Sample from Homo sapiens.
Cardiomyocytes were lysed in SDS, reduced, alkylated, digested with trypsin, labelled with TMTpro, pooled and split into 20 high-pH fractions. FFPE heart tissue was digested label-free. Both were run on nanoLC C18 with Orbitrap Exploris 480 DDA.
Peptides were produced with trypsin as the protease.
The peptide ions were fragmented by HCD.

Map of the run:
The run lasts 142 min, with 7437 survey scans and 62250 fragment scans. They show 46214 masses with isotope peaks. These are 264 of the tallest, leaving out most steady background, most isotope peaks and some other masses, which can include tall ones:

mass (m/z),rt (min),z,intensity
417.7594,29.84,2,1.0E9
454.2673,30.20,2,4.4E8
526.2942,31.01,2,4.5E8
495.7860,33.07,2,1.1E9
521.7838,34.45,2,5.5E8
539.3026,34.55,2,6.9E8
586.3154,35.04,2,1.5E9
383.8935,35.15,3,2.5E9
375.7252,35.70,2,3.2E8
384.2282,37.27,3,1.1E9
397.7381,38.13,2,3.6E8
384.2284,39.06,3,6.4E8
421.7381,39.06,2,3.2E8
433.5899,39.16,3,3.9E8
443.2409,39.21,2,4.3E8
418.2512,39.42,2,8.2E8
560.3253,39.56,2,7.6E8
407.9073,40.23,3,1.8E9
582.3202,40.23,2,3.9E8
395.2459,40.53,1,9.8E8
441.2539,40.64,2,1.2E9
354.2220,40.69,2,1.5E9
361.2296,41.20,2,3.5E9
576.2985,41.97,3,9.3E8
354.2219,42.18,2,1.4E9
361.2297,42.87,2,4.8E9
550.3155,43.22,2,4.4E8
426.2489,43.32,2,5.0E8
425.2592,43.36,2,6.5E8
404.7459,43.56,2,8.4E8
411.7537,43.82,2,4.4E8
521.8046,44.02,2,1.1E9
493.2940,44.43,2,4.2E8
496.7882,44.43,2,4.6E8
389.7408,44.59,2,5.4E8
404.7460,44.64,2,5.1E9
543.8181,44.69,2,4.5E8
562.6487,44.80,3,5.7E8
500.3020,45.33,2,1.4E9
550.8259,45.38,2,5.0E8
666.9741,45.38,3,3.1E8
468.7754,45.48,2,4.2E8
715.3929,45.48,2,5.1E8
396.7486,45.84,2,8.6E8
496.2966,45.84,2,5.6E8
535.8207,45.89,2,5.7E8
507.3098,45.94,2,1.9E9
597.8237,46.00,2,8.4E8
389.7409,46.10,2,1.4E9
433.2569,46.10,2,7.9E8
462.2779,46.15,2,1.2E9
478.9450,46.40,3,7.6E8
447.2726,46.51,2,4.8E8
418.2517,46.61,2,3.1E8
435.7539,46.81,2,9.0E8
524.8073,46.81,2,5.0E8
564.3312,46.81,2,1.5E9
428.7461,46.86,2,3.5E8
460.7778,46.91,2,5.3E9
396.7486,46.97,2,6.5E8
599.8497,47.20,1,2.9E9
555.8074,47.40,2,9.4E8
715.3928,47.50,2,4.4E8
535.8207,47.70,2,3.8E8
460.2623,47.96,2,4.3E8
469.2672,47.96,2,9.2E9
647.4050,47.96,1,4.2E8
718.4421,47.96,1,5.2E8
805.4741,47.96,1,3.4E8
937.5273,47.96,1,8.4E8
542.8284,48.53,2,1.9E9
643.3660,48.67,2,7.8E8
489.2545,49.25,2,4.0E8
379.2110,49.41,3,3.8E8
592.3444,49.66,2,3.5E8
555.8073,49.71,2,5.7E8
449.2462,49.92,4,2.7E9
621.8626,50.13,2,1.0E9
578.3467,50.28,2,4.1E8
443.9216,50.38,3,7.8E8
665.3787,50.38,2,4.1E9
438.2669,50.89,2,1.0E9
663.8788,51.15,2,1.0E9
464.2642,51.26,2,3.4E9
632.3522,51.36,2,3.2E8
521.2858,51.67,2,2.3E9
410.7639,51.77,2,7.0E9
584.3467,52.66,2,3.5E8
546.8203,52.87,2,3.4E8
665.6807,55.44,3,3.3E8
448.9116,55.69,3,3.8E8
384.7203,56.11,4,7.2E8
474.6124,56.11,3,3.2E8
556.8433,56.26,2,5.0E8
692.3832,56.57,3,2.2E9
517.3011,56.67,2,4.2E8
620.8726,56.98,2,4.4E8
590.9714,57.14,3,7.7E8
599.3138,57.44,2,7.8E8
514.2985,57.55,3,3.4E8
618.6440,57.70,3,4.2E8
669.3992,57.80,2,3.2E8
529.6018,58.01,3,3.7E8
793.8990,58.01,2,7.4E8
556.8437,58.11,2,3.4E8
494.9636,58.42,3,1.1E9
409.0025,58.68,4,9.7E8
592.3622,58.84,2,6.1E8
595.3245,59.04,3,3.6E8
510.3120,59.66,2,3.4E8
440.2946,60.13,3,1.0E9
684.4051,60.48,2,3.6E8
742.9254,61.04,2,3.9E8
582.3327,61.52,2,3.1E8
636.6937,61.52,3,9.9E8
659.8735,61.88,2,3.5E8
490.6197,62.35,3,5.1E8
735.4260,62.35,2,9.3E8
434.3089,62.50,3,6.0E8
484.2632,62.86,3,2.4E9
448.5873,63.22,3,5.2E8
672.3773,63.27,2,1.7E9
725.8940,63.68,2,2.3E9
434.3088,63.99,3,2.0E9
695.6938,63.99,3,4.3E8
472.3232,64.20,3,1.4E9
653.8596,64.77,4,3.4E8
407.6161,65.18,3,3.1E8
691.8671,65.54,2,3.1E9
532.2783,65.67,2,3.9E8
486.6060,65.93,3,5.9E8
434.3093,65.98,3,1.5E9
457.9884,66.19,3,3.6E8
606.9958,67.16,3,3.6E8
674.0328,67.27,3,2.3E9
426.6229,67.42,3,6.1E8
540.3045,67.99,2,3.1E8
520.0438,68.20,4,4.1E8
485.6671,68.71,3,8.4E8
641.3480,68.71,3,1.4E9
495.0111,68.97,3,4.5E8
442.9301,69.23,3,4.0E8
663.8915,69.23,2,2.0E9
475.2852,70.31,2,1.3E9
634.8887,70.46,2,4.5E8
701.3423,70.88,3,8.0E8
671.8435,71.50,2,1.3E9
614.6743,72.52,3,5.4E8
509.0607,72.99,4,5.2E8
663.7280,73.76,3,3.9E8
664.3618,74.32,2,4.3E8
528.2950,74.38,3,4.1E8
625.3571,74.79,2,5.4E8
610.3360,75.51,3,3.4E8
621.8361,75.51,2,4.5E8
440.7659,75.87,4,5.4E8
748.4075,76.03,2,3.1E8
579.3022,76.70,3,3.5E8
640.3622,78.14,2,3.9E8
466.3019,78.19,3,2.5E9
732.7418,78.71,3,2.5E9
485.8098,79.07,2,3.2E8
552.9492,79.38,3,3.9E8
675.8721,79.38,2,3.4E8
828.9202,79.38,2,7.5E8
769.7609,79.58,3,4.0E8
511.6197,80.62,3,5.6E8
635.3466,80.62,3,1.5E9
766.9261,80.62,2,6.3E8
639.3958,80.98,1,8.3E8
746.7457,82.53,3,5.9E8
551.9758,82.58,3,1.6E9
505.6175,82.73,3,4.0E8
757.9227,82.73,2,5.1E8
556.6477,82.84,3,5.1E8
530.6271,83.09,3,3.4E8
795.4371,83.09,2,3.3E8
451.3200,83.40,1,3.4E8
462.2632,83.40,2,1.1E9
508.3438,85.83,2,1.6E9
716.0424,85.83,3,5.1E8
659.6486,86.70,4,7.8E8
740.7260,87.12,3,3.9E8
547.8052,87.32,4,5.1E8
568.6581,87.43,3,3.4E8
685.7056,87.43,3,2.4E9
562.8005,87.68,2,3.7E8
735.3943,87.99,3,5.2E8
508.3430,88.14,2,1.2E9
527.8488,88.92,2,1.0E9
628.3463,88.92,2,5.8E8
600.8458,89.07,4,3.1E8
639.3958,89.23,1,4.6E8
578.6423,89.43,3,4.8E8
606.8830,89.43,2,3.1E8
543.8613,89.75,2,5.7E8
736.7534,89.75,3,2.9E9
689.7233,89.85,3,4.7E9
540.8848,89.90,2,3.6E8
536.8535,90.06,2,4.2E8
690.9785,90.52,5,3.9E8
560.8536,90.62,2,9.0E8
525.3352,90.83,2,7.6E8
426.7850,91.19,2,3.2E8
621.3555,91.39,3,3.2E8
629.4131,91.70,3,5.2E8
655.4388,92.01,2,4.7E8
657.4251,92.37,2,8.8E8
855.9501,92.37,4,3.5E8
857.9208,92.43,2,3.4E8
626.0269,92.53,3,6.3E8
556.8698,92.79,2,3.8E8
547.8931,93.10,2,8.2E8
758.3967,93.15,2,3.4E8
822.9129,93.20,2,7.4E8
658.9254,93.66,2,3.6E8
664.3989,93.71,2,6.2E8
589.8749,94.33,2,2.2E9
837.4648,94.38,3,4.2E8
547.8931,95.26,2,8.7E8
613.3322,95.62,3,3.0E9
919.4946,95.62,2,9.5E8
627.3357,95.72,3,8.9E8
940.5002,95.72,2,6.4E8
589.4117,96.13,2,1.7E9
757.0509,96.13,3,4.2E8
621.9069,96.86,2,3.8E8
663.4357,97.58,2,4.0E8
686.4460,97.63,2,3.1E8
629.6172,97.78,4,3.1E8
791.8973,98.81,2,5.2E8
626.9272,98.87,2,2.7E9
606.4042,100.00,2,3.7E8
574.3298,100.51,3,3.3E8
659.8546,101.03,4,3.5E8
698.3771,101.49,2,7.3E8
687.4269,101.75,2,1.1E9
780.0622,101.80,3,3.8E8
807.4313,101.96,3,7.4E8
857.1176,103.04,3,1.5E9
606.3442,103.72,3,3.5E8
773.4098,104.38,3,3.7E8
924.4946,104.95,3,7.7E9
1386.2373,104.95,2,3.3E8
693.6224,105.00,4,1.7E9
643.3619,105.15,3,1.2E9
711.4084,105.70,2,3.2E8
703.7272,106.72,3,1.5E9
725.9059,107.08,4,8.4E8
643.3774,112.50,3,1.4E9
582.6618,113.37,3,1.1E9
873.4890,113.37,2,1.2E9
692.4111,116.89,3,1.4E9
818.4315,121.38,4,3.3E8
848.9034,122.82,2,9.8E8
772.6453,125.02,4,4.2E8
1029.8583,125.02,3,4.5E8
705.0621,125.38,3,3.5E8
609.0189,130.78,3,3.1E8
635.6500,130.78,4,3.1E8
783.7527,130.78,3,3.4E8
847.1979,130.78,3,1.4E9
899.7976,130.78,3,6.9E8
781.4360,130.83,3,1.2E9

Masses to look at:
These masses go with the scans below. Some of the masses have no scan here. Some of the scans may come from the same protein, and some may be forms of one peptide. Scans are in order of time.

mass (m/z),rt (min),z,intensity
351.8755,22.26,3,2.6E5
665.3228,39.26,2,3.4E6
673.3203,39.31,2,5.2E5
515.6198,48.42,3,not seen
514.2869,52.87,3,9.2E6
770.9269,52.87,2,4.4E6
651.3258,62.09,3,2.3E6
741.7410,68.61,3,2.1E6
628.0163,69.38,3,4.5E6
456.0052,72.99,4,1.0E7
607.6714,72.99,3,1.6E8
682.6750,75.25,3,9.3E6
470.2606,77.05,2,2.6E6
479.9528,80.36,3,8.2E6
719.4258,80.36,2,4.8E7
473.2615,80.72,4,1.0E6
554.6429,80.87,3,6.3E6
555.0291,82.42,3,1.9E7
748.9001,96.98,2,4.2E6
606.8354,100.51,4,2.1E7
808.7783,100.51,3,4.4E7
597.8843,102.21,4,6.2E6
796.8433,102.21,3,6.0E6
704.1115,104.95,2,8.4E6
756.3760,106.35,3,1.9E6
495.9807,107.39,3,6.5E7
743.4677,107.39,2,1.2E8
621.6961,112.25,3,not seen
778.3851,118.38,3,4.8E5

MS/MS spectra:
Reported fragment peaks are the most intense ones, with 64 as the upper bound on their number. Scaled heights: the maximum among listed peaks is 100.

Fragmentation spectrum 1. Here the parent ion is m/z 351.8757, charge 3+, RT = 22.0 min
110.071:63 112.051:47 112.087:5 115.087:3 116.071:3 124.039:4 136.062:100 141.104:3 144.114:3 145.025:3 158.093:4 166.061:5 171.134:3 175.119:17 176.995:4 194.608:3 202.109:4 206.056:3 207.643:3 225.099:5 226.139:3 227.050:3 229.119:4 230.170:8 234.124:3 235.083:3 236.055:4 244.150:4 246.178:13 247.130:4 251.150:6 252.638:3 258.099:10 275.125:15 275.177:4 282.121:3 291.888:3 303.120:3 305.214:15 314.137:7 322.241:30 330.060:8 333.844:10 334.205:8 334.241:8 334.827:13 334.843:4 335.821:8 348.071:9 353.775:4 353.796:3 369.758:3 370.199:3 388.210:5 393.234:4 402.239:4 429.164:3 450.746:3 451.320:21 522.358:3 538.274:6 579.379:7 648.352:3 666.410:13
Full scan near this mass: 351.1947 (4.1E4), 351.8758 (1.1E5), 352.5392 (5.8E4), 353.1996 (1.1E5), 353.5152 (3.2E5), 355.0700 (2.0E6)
Sequence: IHHSGAK[TMTpro], probability 0.98
Source protein: T-complex protein 1 subunit eta (CCT7, Q99832)
Fragment matches:
mz,ion
110.071,H immonium
451.320,y1
305.214,cleaved tag
666.410,y4
579.379,y3
251.150,b2
388.210,b3
229.119,b4-H2O^2
393.234,y5-H2O^2
402.239,y5^2
522.358,y2
370.199,b3-H2O
194.608,b3^2
282.121,HSG internal

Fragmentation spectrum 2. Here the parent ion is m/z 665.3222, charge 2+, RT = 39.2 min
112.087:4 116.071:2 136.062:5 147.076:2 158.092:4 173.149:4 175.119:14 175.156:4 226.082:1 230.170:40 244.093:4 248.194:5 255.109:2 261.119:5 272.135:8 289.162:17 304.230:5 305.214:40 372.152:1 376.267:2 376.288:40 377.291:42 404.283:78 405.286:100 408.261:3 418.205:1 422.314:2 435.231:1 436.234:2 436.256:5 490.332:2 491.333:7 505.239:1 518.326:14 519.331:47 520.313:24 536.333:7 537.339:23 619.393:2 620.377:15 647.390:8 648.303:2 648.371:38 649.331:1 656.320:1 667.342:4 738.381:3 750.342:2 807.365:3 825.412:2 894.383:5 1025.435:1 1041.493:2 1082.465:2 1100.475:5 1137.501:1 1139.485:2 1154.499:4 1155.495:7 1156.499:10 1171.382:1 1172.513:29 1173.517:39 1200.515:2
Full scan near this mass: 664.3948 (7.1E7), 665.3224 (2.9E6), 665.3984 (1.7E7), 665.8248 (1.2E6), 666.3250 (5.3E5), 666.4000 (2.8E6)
Sequence: [TMTpro]-MSGSASSENR, probability 0.90
Source protein: Trans-Golgi network integral membrane protein 2 (TGOLN2, O43493)
Fragment matches:
mz,ion
305.214,cleaved tag
289.162,y2
175.119,y1
272.135,y2-NH3
894.383,y9
436.256,b1
158.092,y1-NH3
112.087,R-NH3 immonium
667.342,b4
408.261,a1
738.381,b5
807.365,y8
750.342,y7
1041.493,b8
825.412,b6
418.205,y3
1137.501,b9-H2O
649.331,b4-H2O
656.320,precursor-H2O^2
505.239,y4

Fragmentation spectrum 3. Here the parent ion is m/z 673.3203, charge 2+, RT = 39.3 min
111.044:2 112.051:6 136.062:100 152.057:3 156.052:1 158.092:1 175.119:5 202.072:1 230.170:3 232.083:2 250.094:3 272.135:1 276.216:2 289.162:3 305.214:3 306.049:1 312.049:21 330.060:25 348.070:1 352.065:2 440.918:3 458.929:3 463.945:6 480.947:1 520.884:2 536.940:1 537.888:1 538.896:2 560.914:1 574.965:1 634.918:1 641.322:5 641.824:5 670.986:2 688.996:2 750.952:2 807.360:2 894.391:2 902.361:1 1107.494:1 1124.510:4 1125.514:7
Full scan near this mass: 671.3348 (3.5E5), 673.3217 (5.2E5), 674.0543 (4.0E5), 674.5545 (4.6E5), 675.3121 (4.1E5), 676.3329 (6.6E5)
Against scan 2, this peptide measures about 16.00 Da heavier. Recurring here: scan 2's y1, y2, y8 and y9.
Sequence: [TMTpro]-M[Oxidation]SGSASSENR, probability 0.90
Source protein: Trans-Golgi network integral membrane protein 2 (TGOLN2, O43493)
Fragment matches:
mz,ion
641.824,precursor-CH4SO^2 M+1
641.322,precursor-CH4SO^2
175.119,y1
289.162,y2
305.214,cleaved tag
894.391,y9
807.360,y8
272.135,y2-NH3
158.092,y1-NH3

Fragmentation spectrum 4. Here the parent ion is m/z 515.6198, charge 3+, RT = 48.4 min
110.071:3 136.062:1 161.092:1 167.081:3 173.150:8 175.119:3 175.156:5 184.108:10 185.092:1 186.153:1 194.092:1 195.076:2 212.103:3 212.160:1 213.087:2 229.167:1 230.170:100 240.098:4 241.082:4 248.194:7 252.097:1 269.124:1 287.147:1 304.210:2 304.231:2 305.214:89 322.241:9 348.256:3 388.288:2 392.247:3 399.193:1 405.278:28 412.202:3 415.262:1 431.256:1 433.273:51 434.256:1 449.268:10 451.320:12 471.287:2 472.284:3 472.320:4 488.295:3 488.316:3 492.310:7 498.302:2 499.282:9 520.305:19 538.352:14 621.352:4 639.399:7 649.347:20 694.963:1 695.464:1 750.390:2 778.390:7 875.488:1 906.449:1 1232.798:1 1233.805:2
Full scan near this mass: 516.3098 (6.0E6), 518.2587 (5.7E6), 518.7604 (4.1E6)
Sequence: [TMTpro]-SGAEEQTSK[TMTpro], probability 0.99
Source protein: Trans-Golgi network integral membrane protein 2 (TGOLN2, O43493)
Fragment matches:
mz,ion
305.214,cleaved tag
649.347,b4
520.305,b3
538.352,y2
451.320,y1
449.268,b2
778.390,b5
639.399,y3
492.310,a3
621.352,a4
392.247,b1
750.390,a5
431.256,b2-H2O
906.449,b6

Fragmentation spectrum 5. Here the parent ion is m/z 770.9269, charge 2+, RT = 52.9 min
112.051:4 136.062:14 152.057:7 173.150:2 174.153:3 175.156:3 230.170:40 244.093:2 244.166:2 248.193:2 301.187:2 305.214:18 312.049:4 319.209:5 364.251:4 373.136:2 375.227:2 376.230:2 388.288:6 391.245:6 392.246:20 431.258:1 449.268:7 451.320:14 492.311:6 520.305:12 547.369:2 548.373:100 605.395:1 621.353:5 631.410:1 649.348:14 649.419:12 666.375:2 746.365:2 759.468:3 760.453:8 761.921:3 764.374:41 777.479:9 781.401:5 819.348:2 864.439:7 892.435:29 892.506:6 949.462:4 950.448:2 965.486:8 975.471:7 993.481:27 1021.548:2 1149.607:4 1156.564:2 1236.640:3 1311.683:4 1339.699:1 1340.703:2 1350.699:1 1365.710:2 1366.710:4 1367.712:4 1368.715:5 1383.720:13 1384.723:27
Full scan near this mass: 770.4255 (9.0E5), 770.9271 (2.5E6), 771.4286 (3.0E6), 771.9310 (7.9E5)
Sequence: [TMTpro]-SGAEDQTPK[TMTpro], probability 0.99
Source protein: Trans-Golgi network integral membrane protein 2 (TGOLN2, O43493)
Fragment matches:
mz,ion
548.373,y2
764.374,b5
892.435,b6
993.481,b7
392.246,b1
305.214,cleaved tag
649.348,b4
451.320,y1
649.419,y3
520.305,b3
777.479,y4
965.486,a7
760.453,y4-NH3
975.471,b7-H2O
449.268,b2
864.439,a6
492.311,a3
892.506,y5
621.353,a4
364.251,a1
1149.607,y8
759.468,y4-H2O
761.921,precursor-H2O^2
244.093,DQ internal
1021.548,y6
746.365,b5-H2O
373.136,EDQ internal
631.410,y3-H2O
431.258,b2-H2O

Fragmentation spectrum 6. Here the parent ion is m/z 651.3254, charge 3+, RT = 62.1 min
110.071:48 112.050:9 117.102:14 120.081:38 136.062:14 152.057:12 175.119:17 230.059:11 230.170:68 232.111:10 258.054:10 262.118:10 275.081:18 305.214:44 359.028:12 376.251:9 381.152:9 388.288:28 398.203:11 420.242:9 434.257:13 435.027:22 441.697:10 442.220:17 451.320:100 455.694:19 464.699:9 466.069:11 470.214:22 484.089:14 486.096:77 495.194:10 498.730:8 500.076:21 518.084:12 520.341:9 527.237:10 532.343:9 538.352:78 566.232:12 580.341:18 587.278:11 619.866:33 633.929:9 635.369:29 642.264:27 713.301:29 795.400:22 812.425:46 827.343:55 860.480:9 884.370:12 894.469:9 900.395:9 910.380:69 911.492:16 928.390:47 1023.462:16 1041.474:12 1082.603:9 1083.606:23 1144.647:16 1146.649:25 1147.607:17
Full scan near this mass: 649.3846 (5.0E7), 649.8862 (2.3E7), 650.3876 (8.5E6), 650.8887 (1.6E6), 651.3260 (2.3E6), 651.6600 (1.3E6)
Sequence: FNAHGDANTIVC[Carbamidomethyl]NSK[TMTpro], probability 0.99
Source protein: Galectin-1 (LGALS1, P09382)
Fragment matches:
mz,ion
451.320,y1
538.352,y2
910.380,b9-H2O
827.343,b8
110.071,H immonium
928.390,b9
812.425,y4
305.214,cleaved tag
120.081,F immonium
713.301,b7
635.369,y3-NH3
642.264,b6
470.214,b4
795.400,y4-NH3
455.694,b9-H2O^2
275.081,C[Carbamidomethyl]N internal
442.220,a4
911.492,y5
1023.462,b10-H2O
1041.474,b10
398.203,y4-NH3^2
262.118,b2
527.237,b5
894.469,y5-NH3
900.395,a9
381.152,AHGD internal
520.341,y2-H2O
464.699,b9^2

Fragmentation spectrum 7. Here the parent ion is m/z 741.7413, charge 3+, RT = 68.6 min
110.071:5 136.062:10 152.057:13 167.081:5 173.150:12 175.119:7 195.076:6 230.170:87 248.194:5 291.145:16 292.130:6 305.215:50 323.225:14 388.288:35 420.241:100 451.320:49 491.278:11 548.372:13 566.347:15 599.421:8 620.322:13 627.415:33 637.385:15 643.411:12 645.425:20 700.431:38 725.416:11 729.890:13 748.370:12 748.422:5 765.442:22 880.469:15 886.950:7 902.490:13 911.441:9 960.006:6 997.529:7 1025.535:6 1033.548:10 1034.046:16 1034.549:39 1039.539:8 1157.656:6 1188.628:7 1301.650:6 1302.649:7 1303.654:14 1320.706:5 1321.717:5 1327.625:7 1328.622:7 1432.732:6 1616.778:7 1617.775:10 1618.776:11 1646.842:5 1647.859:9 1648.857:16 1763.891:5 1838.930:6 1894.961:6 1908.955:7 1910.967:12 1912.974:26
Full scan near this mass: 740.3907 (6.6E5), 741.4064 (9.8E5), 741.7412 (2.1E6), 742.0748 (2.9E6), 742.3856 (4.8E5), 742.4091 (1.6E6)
Sequence: [TMTpro]-N[Deamidated]AEQYK[TMTpro]DQADK[TMTpro], probability 0.99
Source protein: Myosin-9 (MYH9, P35579)
Fragment matches:
mz,ion
420.241,b1
305.215,cleaved tag
451.320,y1
765.442,y4
637.385,y3
880.469,y5
566.347,y2
902.490,y10^2
620.322,b3
729.890,b7^2
491.278,b2
911.441,b5
886.950,b10^2
748.422,y4-NH3

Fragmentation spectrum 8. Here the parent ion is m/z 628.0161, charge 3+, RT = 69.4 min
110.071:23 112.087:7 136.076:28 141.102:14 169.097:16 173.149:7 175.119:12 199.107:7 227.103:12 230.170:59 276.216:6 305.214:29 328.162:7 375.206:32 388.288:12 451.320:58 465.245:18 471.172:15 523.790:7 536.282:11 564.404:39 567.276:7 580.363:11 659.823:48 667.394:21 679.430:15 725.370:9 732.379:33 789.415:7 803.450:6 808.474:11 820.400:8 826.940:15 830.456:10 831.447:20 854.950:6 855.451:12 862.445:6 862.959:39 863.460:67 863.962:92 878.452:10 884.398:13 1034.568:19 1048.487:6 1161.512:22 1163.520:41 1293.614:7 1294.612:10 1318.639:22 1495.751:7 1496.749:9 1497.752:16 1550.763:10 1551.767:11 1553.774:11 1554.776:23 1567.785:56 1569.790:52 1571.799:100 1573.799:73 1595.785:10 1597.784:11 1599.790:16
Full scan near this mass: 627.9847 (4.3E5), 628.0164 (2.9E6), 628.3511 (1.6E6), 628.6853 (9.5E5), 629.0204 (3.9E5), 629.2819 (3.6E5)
Sequence: [TMTpro]-C[Carbamidomethyl]AGRVPEEDLK[TMTpro], probability 0.99
Source protein: T-complex protein 1 subunit eta (CCT7, Q99832)
Fragment matches:
mz,ion
451.320,y1
659.823,b9^2
564.404,y2
732.379,b4-NH3
375.206,b4^2
305.214,cleaved tag
1318.639,b9
831.447,b5-NH3
1034.568,y6
465.245,b1
471.172,PEED internal
679.430,y3
808.474,y4
536.282,b2
830.456,b5-H2O
112.087,R-NH3 immonium

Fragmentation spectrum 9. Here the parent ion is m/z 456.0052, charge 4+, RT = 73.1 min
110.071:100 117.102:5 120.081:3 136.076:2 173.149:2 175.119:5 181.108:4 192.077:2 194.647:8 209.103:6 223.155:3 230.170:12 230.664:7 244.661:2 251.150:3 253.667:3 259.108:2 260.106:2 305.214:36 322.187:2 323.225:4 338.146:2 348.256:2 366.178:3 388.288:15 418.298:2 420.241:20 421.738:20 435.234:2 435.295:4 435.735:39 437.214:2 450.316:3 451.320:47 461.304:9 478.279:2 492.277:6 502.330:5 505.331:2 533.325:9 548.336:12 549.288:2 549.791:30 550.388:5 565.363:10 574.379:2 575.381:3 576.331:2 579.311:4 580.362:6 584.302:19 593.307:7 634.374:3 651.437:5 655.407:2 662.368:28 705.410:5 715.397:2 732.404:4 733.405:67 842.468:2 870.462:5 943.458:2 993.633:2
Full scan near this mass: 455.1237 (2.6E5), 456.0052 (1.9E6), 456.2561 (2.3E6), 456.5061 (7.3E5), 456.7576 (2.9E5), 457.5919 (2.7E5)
Sequence: [TMTpro]-DLEAHIDSANK[TMTpro], probability 0.99
Source protein: Myosin-9 (MYH9, P35579)
Fragment matches:
mz,ion
110.071,H immonium
733.405,b4
451.320,y1
435.735,b5^2
305.214,cleaved tag
549.791,b7^2
662.368,b3
420.241,b1
584.302,b8-H2O^2
548.336,y2-NH3
565.363,y2
533.325,b2
593.307,b8^2
209.103,AH internal
492.277,b6^2
705.410,a4
870.462,b5
181.108,AH-CO internal
223.155,HI-CO internal
366.178,HID internal
634.374,a3
251.150,HI internal
715.397,b4-H2O
437.214,AHID internal
322.187,AHI internal
338.146,EAH internal
842.468,a5
505.331,a2

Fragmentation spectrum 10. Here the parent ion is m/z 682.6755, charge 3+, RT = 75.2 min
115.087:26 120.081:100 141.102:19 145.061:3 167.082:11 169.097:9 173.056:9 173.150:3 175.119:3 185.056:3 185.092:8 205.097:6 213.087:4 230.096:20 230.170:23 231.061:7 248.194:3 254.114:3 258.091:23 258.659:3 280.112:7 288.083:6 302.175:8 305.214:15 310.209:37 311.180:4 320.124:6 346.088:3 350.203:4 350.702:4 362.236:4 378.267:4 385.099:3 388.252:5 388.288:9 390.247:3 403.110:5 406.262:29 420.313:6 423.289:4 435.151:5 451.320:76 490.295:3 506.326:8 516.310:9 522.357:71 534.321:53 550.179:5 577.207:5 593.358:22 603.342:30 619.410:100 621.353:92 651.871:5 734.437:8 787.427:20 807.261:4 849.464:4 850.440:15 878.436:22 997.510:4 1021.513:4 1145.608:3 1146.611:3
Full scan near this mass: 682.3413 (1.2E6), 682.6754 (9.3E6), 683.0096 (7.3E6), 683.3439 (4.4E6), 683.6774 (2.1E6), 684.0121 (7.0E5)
Sequence: [TMTpro]-TQSPC[Carbamidomethyl]FGDDDPAK[TMTpro], probability 0.99
Source protein: Secernin-1 (SCRN1, Q12765)
Fragment matches:
mz,ion
120.081,F immonium
619.410,y3
621.353,b3
451.320,y1
522.357,y2
534.321,b2
310.209,y3^2
603.342,b3-H2O
406.262,b1
258.091,PC[Carbamidomethyl] internal
593.358,a3
878.436,b5
230.096,PC[Carbamidomethyl]-CO internal
141.102,PA-CO internal
850.440,a5
305.214,cleaved tag
167.082,SP-H2O internal
169.097,PA internal
516.310,b2-H2O
173.056,GD internal
506.326,a2
734.437,y4
185.092,SP internal
231.061,DD internal
288.083,GDD internal
205.097,FG internal
320.124,FGD internal
403.110,GDDD internal
577.207,PC[Carbamidomethyl]FGD internal
435.151,FGDD internal
378.267,a1
1021.513,y7
849.464,y5
213.087,DP internal
145.061,GD-CO internal
346.088,DDD internal

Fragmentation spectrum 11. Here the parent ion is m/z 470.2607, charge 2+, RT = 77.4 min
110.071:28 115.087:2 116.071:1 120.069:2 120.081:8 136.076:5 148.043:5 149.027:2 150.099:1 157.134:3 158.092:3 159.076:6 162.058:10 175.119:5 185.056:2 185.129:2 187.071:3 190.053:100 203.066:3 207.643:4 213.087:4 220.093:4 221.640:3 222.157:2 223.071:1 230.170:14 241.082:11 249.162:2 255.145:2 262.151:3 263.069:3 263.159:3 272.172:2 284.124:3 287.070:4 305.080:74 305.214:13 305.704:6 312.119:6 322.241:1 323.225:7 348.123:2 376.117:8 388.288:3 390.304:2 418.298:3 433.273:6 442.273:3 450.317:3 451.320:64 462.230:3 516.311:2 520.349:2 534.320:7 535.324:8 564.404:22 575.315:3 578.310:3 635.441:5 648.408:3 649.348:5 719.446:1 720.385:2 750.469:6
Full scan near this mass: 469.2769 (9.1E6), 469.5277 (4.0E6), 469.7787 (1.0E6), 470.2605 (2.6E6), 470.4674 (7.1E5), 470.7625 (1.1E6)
Sequence: no peptide assigned

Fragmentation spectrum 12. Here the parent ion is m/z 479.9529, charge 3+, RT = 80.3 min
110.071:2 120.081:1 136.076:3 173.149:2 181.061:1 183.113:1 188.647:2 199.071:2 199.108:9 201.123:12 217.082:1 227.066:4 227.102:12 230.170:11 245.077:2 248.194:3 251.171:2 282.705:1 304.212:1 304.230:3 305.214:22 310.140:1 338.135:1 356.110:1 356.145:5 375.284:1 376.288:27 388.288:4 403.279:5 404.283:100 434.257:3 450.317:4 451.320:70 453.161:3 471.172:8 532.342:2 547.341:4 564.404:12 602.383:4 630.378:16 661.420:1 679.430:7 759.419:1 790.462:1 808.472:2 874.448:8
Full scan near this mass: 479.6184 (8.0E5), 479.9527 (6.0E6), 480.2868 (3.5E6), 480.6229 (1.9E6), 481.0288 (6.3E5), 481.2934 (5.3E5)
Relative to scan 8, this peptide measures about 444.19 Da lighter. The peaks in common include that scan's y1, y2, y3 and y4. Moved by the same mass: scan 8's b9 to 874.448 (b5 here).
Sequence: [TMTpro]-VPEEDLK[TMTpro], probability 0.99
Source protein: T-complex protein 1 subunit eta (CCT7, Q99832)
Fragment matches:
mz,ion
404.283,b1
451.320,y1
376.288,a1
305.214,cleaved tag
630.378,b3
564.404,y2
227.102,PE internal
199.108,PE-CO internal
874.448,b5
471.172,PEED internal
679.430,y3
356.145,PEE internal
602.383,a3
227.066,ED-H2O internal
245.077,ED internal
808.472,y4
759.419,b4
282.705,y2^2
661.420,y3-H2O
338.135,PEE-H2O internal
790.462,y4-H2O
217.082,ED-CO internal

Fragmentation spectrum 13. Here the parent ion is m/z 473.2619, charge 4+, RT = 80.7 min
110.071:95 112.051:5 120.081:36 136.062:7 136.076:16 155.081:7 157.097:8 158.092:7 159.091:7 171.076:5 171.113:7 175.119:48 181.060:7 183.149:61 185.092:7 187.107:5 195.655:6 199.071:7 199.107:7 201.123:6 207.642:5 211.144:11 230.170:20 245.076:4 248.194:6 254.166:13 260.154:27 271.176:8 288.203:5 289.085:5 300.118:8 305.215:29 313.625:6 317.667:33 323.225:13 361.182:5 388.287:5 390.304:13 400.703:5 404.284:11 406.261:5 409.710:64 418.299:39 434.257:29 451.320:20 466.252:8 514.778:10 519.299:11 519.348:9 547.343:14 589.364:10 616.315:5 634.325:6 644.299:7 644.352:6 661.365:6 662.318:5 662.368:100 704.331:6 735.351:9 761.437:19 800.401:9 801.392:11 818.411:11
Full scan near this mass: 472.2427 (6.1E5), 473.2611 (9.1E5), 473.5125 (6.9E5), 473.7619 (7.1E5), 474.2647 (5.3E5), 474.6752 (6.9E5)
Sequence: [TMTpro]-IEDVTPIPSDSTRR, probability 0.99
Source protein: Small ribosomal subunit protein uS11 (RPS14, P62263)
Fragment matches:
mz,ion
662.368,b3
409.710,y7^2
183.149,PI-CO internal
175.119,y1
418.299,b1
317.667,y5^2
305.215,cleaved tag
260.154,y4^2
761.437,b4
547.343,b2
390.304,a1
211.144,PI internal
519.299,y4
818.411,y7
801.392,y7-NH3
514.778,y9^2
519.348,a2
800.401,y7-H2O
466.252,y8^2
157.097,PS-CO internal
300.118,PSD internal
158.092,y1-NH3
199.107,TP internal
171.113,TP-CO internal
185.092,PS internal
644.299,PSDSTR internal
704.331,y6-NH3
644.352,b3-H2O
634.325,y5
201.123,VT internal
400.703,y7-H2O^2
361.182,y6^2
616.315,y5-H2O
245.076,ED internal

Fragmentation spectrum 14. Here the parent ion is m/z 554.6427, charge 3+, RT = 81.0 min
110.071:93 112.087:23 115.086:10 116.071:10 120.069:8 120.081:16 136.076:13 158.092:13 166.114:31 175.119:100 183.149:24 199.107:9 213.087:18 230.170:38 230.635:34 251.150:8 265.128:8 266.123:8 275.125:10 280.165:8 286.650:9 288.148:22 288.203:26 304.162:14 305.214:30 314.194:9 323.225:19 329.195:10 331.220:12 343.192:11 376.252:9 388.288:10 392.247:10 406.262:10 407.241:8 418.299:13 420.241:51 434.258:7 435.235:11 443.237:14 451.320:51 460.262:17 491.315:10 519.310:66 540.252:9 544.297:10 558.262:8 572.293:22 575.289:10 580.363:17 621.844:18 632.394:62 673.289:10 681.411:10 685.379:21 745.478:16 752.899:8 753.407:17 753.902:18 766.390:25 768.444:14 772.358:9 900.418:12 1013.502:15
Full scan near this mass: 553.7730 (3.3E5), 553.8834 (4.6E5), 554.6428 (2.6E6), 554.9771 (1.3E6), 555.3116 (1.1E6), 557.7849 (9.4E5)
Sequence: [TMTpro]-DVLLQVDDERR, probability 0.99
Source protein: Myosin-9 (MYH9, P35579)
Fragment matches:
mz,ion
175.119,y1
519.310,b2
632.394,b3
420.241,b1
230.635,y3^2
166.114,y2^2
305.214,cleaved tag
112.087,R-NH3 immonium
288.148,y4^2
621.844,y10^2
460.262,y3
745.478,b4
1013.502,y8-NH3
443.237,y3-NH3
158.092,y1-NH3
331.220,y2
900.418,y7-NH3
673.289,y5-NH3
575.289,y4
491.315,a2
392.247,a1
772.358,y6-NH3
314.194,y2-NH3
558.262,y4-NH3

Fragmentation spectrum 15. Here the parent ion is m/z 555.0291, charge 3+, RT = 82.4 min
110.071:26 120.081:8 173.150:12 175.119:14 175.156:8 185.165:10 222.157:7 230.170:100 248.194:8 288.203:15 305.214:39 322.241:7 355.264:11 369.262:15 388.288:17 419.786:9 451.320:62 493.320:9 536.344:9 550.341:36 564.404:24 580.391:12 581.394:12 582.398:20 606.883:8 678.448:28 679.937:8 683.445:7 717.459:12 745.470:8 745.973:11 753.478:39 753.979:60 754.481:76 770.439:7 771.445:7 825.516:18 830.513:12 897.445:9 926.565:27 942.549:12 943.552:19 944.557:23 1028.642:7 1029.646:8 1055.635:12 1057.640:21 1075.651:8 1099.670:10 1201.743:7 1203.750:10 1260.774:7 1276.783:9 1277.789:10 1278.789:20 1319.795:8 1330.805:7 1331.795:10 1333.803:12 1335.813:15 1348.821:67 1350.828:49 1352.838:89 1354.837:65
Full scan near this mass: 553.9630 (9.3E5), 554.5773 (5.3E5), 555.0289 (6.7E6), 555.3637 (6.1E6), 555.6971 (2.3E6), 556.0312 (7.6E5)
Sequence: [TMTpro]-K[TMTpro]GFSIAK[TMTpro], probability 0.45; alternatively [TMTpro]-K[TMTpro]GFSAIK[TMTpro], probability 0.30
Source protein: Gamma-synuclein (SNCG, O76070), if the peptide is right
Fragment matches (best match):
mz,ion
451.320,y1
305.214,cleaved tag
926.565,y6
369.262,b1^2
120.081,F immonium
1029.646,b4 M+1
606.883,b6^2
1028.642,b4

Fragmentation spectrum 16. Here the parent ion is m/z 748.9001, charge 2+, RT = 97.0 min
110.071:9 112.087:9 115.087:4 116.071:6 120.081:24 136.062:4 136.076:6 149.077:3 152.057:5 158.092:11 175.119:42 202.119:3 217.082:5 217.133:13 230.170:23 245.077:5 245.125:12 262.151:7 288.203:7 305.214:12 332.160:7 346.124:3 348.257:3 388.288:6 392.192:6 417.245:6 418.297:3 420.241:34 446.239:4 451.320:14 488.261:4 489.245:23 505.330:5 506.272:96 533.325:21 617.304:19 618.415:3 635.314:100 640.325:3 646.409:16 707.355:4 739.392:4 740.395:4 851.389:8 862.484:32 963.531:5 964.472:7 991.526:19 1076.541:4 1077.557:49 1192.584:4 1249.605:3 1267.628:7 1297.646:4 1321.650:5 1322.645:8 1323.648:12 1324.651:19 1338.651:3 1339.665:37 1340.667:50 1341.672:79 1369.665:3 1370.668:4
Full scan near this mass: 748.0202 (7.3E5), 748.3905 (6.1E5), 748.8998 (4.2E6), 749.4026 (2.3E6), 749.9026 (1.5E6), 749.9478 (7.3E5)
Sequence: [TMTpro]-DLLTDEPFSR, probability 0.99
Source protein: RING-type E3 ubiquitin-protein ligase PPIL2 (PPIL2, Q13356)
Fragment matches:
mz,ion
635.314,y5
506.272,y4
1077.557,y9
175.119,y1
420.241,b1
862.484,b5
120.081,F immonium
489.245,y4-NH3
533.325,b2
617.304,y5-H2O
991.526,b6
646.409,b3
305.214,cleaved tag
245.125,y2-NH3
158.092,y1-NH3
112.087,R-NH3 immonium
851.389,y7
332.160,PFS internal
262.151,y2
964.472,y8
392.192,y3-NH3
245.077,DE internal
963.531,a6
505.330,a2
217.082,TD internal
488.261,y4-H2O
618.415,a3
346.124,TDE internal

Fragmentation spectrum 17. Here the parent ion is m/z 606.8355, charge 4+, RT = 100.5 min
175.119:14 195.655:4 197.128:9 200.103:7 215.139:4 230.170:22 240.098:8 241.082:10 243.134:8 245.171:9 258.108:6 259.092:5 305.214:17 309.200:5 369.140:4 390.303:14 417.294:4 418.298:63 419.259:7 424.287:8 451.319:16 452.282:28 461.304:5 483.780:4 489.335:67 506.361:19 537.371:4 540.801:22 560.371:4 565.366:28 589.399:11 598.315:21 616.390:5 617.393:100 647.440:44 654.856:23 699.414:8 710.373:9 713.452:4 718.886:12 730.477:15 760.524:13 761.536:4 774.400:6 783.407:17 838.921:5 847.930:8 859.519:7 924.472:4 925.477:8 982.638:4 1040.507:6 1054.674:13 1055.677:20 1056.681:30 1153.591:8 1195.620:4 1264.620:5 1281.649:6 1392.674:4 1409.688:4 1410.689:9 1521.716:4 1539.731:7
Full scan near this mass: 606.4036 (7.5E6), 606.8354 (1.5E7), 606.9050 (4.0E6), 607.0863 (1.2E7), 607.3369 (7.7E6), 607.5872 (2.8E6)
Sequence: [TMTpro]-IAQLEEQLDNETK[TMTpro]ER, probability 0.99
Source protein: Myosin-9 (MYH9, P35579)
Fragment matches:
mz,ion
617.393,b3
489.335,b2
418.298,b1
654.856,y8^2
540.801,y6^2
598.315,y7^2
305.214,cleaved tag
783.407,y10^2
730.477,b4
175.119,y1
390.303,a1
718.886,y9^2
589.399,a3
241.082,EE-H2O internal
710.373,y9-NH3^2
847.930,y11^2
243.134,LE internal
240.098,EQ-H2O internal
859.519,b5
419.259,y4^2
200.103,AQ internal
774.400,y10-H2O^2
258.108,EQ internal
259.092,EE internal
838.921,y11-H2O^2
483.780,y5^2
713.452,b4-NH3
215.139,LE-CO internal
1195.620,y7

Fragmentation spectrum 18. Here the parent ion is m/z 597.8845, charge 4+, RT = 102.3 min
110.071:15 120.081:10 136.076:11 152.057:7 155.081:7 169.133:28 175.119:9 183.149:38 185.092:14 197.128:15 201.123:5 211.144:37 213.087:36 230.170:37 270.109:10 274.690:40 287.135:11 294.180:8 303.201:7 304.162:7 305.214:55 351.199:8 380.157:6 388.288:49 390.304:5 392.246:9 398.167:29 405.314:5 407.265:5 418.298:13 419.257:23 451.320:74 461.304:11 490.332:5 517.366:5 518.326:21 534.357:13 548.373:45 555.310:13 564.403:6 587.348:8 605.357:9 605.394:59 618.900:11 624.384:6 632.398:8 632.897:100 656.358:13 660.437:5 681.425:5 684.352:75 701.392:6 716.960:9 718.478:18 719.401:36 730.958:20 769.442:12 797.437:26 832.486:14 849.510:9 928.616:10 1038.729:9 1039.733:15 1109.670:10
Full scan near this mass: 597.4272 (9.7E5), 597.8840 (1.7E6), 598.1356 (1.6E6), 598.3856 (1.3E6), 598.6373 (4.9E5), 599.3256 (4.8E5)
Sequence: [TMTpro]-NVSNLK[TMTpro]PVPLIGPK[TMTpro], probability 0.99
Source protein: Saccharopine dehydrogenase-like oxidoreductase (SCCPDH, Q8NBX0)
Fragment matches:
mz,ion
632.897,b6^2
451.320,y1
605.394,y3
305.214,cleaved tag
548.373,y2
274.690,y2^2
183.149,PL-CO internal
211.144,PL internal
719.401,b4
169.133,PV-CO internal
419.257,b1
518.326,b2
730.958,b8^2
718.478,y4
197.128,PV internal
832.486,b5
928.616,y6
605.357,b3
587.348,b3-H2O
294.180,PVP internal
303.201,y3^2
155.081,GP internal
624.384,b6-NH3^2
701.392,b4-H2O
407.265,PVPL internal
490.332,a2
681.425,b7^2
660.437,NLK[TMTpro] internal

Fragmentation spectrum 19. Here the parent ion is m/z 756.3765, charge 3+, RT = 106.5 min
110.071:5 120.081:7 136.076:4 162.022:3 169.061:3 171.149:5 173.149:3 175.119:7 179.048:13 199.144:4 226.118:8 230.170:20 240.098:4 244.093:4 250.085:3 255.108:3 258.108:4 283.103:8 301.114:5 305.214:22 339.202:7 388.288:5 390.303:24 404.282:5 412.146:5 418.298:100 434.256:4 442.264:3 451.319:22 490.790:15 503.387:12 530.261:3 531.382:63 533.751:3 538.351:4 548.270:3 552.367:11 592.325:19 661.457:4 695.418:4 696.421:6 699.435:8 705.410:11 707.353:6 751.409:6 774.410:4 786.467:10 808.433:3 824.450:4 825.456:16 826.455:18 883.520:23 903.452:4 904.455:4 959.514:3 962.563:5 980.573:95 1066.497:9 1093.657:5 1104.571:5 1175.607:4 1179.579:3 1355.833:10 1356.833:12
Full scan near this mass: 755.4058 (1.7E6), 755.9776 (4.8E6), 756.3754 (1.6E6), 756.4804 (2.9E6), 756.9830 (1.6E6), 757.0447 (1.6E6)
Sequence: [TMTpro]-EGTDSSQGIPQLVSNISAC[Carbamidomethyl], probability 0.85
Source protein: T-complex protein 1 subunit eta (CCT7, Q99832)
Fragment matches:
mz,ion
305.214,cleaved tag
592.325,b3
179.048,y1
1066.497,b8
707.353,b4
434.256,b1
1179.579,b9
250.085,y2

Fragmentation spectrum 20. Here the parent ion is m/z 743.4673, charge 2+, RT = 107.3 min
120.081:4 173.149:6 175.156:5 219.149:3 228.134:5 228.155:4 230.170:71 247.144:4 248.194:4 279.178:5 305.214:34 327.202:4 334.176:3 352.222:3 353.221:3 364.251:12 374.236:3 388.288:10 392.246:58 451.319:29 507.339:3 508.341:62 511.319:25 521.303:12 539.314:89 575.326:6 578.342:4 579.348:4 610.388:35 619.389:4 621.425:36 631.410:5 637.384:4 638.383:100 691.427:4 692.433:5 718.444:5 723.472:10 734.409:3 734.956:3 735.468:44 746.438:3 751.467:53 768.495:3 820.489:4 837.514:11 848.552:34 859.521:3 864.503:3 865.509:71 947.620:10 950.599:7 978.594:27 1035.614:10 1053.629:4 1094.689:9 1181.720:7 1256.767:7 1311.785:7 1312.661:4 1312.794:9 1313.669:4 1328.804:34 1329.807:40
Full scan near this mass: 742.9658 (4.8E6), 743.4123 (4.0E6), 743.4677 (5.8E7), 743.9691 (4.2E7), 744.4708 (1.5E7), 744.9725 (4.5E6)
Sequence: [TMTpro]-SFVLNLGK[TMTpro], probability 0.99
Source protein: Galectin-1 (LGALS1, P09382)
Fragment matches:
mz,ion
638.383,b3
539.314,b2
865.509,b5
508.341,y2
392.246,b1
751.467,b4
735.468,y4
621.425,y3
610.388,a3
848.552,y5
305.214,cleaved tag
451.319,y1
978.594,b6
511.319,a2
521.303,b2-H2O
364.251,a1
837.514,a5
1035.614,b7
947.620,y6
723.472,a4
1094.689,y7
950.599,a6
228.134,LN internal
718.444,y4-NH3
247.144,FV internal
120.081,F immonium
327.202,VLN internal
219.149,FV-CO internal
734.956,precursor-NH3^2

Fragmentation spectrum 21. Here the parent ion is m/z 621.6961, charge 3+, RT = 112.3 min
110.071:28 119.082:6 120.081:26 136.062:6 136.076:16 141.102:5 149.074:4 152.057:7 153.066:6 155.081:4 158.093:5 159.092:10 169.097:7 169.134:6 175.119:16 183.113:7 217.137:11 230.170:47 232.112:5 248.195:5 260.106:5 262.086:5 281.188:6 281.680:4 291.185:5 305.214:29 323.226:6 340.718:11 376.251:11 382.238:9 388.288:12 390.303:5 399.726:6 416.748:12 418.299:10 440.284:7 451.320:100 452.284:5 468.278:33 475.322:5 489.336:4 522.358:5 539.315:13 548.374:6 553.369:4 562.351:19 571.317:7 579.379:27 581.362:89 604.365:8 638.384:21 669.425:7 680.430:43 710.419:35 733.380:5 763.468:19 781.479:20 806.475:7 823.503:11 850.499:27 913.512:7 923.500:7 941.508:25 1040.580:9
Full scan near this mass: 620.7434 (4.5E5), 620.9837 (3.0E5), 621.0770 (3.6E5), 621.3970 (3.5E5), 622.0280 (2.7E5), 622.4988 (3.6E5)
Sequence: [TMTpro]-YIVTC[Carbamidomethyl]VIMQK[TMTpro], probability 0.99
Source protein: Dynein light chain Tctex-type 1 (DYNLT1, P63172)
Fragment matches:
mz,ion
451.320,y1
581.362,b2
680.430,b3
710.419,y3
468.278,b1
305.214,cleaved tag
579.379,y2
941.508,b5
781.479,b4
562.351,y2-NH3
763.468,b4-H2O
136.076,Y immonium
823.503,y4
1040.580,b6
923.500,b5-H2O
806.475,y4-NH3
913.512,a5
440.284,a1
232.112,C[Carbamidomethyl]V-CO internal
262.086,TC[Carbamidomethyl] internal
260.106,C[Carbamidomethyl]V internal
553.369,a2
281.680,y2-NH3^2

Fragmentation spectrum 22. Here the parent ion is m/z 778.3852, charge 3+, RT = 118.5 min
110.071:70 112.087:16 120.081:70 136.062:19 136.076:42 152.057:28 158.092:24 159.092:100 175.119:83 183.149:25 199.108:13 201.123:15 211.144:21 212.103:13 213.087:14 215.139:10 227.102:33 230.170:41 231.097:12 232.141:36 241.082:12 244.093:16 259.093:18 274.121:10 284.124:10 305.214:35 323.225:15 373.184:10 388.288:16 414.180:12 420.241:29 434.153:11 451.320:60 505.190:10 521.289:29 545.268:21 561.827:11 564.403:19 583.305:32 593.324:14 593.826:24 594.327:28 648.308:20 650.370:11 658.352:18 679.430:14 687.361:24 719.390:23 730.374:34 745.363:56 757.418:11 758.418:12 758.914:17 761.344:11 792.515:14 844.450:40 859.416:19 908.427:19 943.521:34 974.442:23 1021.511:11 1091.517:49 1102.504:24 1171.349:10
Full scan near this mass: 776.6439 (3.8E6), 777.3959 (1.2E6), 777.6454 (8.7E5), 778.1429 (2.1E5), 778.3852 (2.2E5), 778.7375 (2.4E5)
Sequence: [TMTpro]-DYFEDQPLLYPPGFDGR, probability 0.99
Source protein: Probable tRNA(His) guanylyltransferase (THG1L, Q9NWX6)
Fragment matches:
mz,ion
175.119,y1
120.081,F immonium
745.363,y7
136.076,Y immonium
232.141,y2
305.214,cleaved tag
730.374,b3
583.305,b2
420.241,b1
1102.504,b6
158.092,y1-NH3
974.442,b5
648.308,y6
859.416,b4
908.427,y8
112.087,R-NH3 immonium
1021.511,y9
373.184,y7^2
Another precursor seems to contribute: [TMTpro]-DTPTQEDWLVSVLPEGSR (3+), giving b2 521.289, y5 545.268, y6 658.352, b4 719.390, y7 757.418, y8 844.450, y9 943.521, b7 1091.517

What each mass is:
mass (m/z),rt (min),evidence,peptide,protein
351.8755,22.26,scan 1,IHHSGAK[TMTpro],CCT7
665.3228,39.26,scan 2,[TMTpro]-MSGSASSENR,TGOLN2
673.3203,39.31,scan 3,[TMTpro]-M[Oxidation]SGSASSENR,TGOLN2
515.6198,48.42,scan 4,[TMTpro]-SGAEEQTSK[TMTpro],TGOLN2
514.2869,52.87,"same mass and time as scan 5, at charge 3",[TMTpro]-SGAEDQTPK[TMTpro],TGOLN2
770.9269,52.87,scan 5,[TMTpro]-SGAEDQTPK[TMTpro],TGOLN2
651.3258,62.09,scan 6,FNAHGDANTIVC[Carbamidomethyl]NSK[TMTpro],LGALS1
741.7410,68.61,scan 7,[TMTpro]-N[Deamidated]AEQYK[TMTpro]DQADK[TMTpro],MYH9
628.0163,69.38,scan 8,[TMTpro]-C[Carbamidomethyl]AGRVPEEDLK[TMTpro],CCT7
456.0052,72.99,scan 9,[TMTpro]-DLEAHIDSANK[TMTpro],MYH9
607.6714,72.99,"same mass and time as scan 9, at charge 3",[TMTpro]-DLEAHIDSANK[TMTpro],MYH9
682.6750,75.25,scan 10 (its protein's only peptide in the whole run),[TMTpro]-TQSPC[Carbamidomethyl]FGDDDPAK[TMTpro],SCRN1 (rests on one peptide)
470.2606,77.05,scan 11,no label,-
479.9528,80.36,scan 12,[TMTpro]-VPEEDLK[TMTpro],CCT7
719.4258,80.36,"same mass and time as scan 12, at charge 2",[TMTpro]-VPEEDLK[TMTpro],CCT7
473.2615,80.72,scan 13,[TMTpro]-IEDVTPIPSDSTRR,RPS14
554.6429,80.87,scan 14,[TMTpro]-DVLLQVDDERR,MYH9
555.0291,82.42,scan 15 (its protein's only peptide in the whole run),[TMTpro]-K[TMTpro]GFSIAK[TMTpro] (only a guess),"SNCG, if the peptide is right (rests on one peptide)"
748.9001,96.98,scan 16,[TMTpro]-DLLTDEPFSR,PPIL2
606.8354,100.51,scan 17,[TMTpro]-IAQLEEQLDNETK[TMTpro]ER,MYH9
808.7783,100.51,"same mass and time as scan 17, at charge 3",[TMTpro]-IAQLEEQLDNETK[TMTpro]ER,MYH9
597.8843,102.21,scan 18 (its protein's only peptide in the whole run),[TMTpro]-NVSNLK[TMTpro]PVPLIGPK[TMTpro],SCCPDH (rests on one peptide)
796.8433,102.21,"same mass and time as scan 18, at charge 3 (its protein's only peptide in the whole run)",[TMTpro]-NVSNLK[TMTpro]PVPLIGPK[TMTpro],SCCPDH (rests on one peptide)
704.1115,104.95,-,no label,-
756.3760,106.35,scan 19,[TMTpro]-EGTDSSQGIPQLVSNISAC[Carbamidomethyl],CCT7
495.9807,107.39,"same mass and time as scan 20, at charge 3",[TMTpro]-SFVLNLGK[TMTpro],LGALS1
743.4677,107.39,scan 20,[TMTpro]-SFVLNLGK[TMTpro],LGALS1
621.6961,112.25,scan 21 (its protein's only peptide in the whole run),[TMTpro]-YIVTC[Carbamidomethyl]VIMQK[TMTpro],DYNLT1 (rests on one peptide)
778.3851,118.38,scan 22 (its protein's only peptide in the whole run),[TMTpro]-DYFEDQPLLYPPGFDGR,THG1L (rests on one peptide)

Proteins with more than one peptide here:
- Scans 1, 8, 12 and 19: 4 peptides of T-complex protein 1 subunit eta (CCT7, Q99832). These scans cover residues 11-29, 281-287 and 310-320 of its 543 residues.
- Scans 2, 3, 4 and 5: 3 peptides of Trans-Golgi network integral membrane protein 2 (TGOLN2, O43493). These scans cover residues 196-204, 238-246 and 346-355 of its 437 residues.
- Scans 6 and 20: 2 peptides of Galectin-1 (LGALS1, P09382). These scans cover residues 30-37 and 50-64 of its 135 residues.
- Scans 7, 9, 14 and 17: 4 peptides of Myosin-9 (MYH9, P35579). These scans cover residues 1621-1631, 1816-1830 and 1846-1867 of its 1960 residues.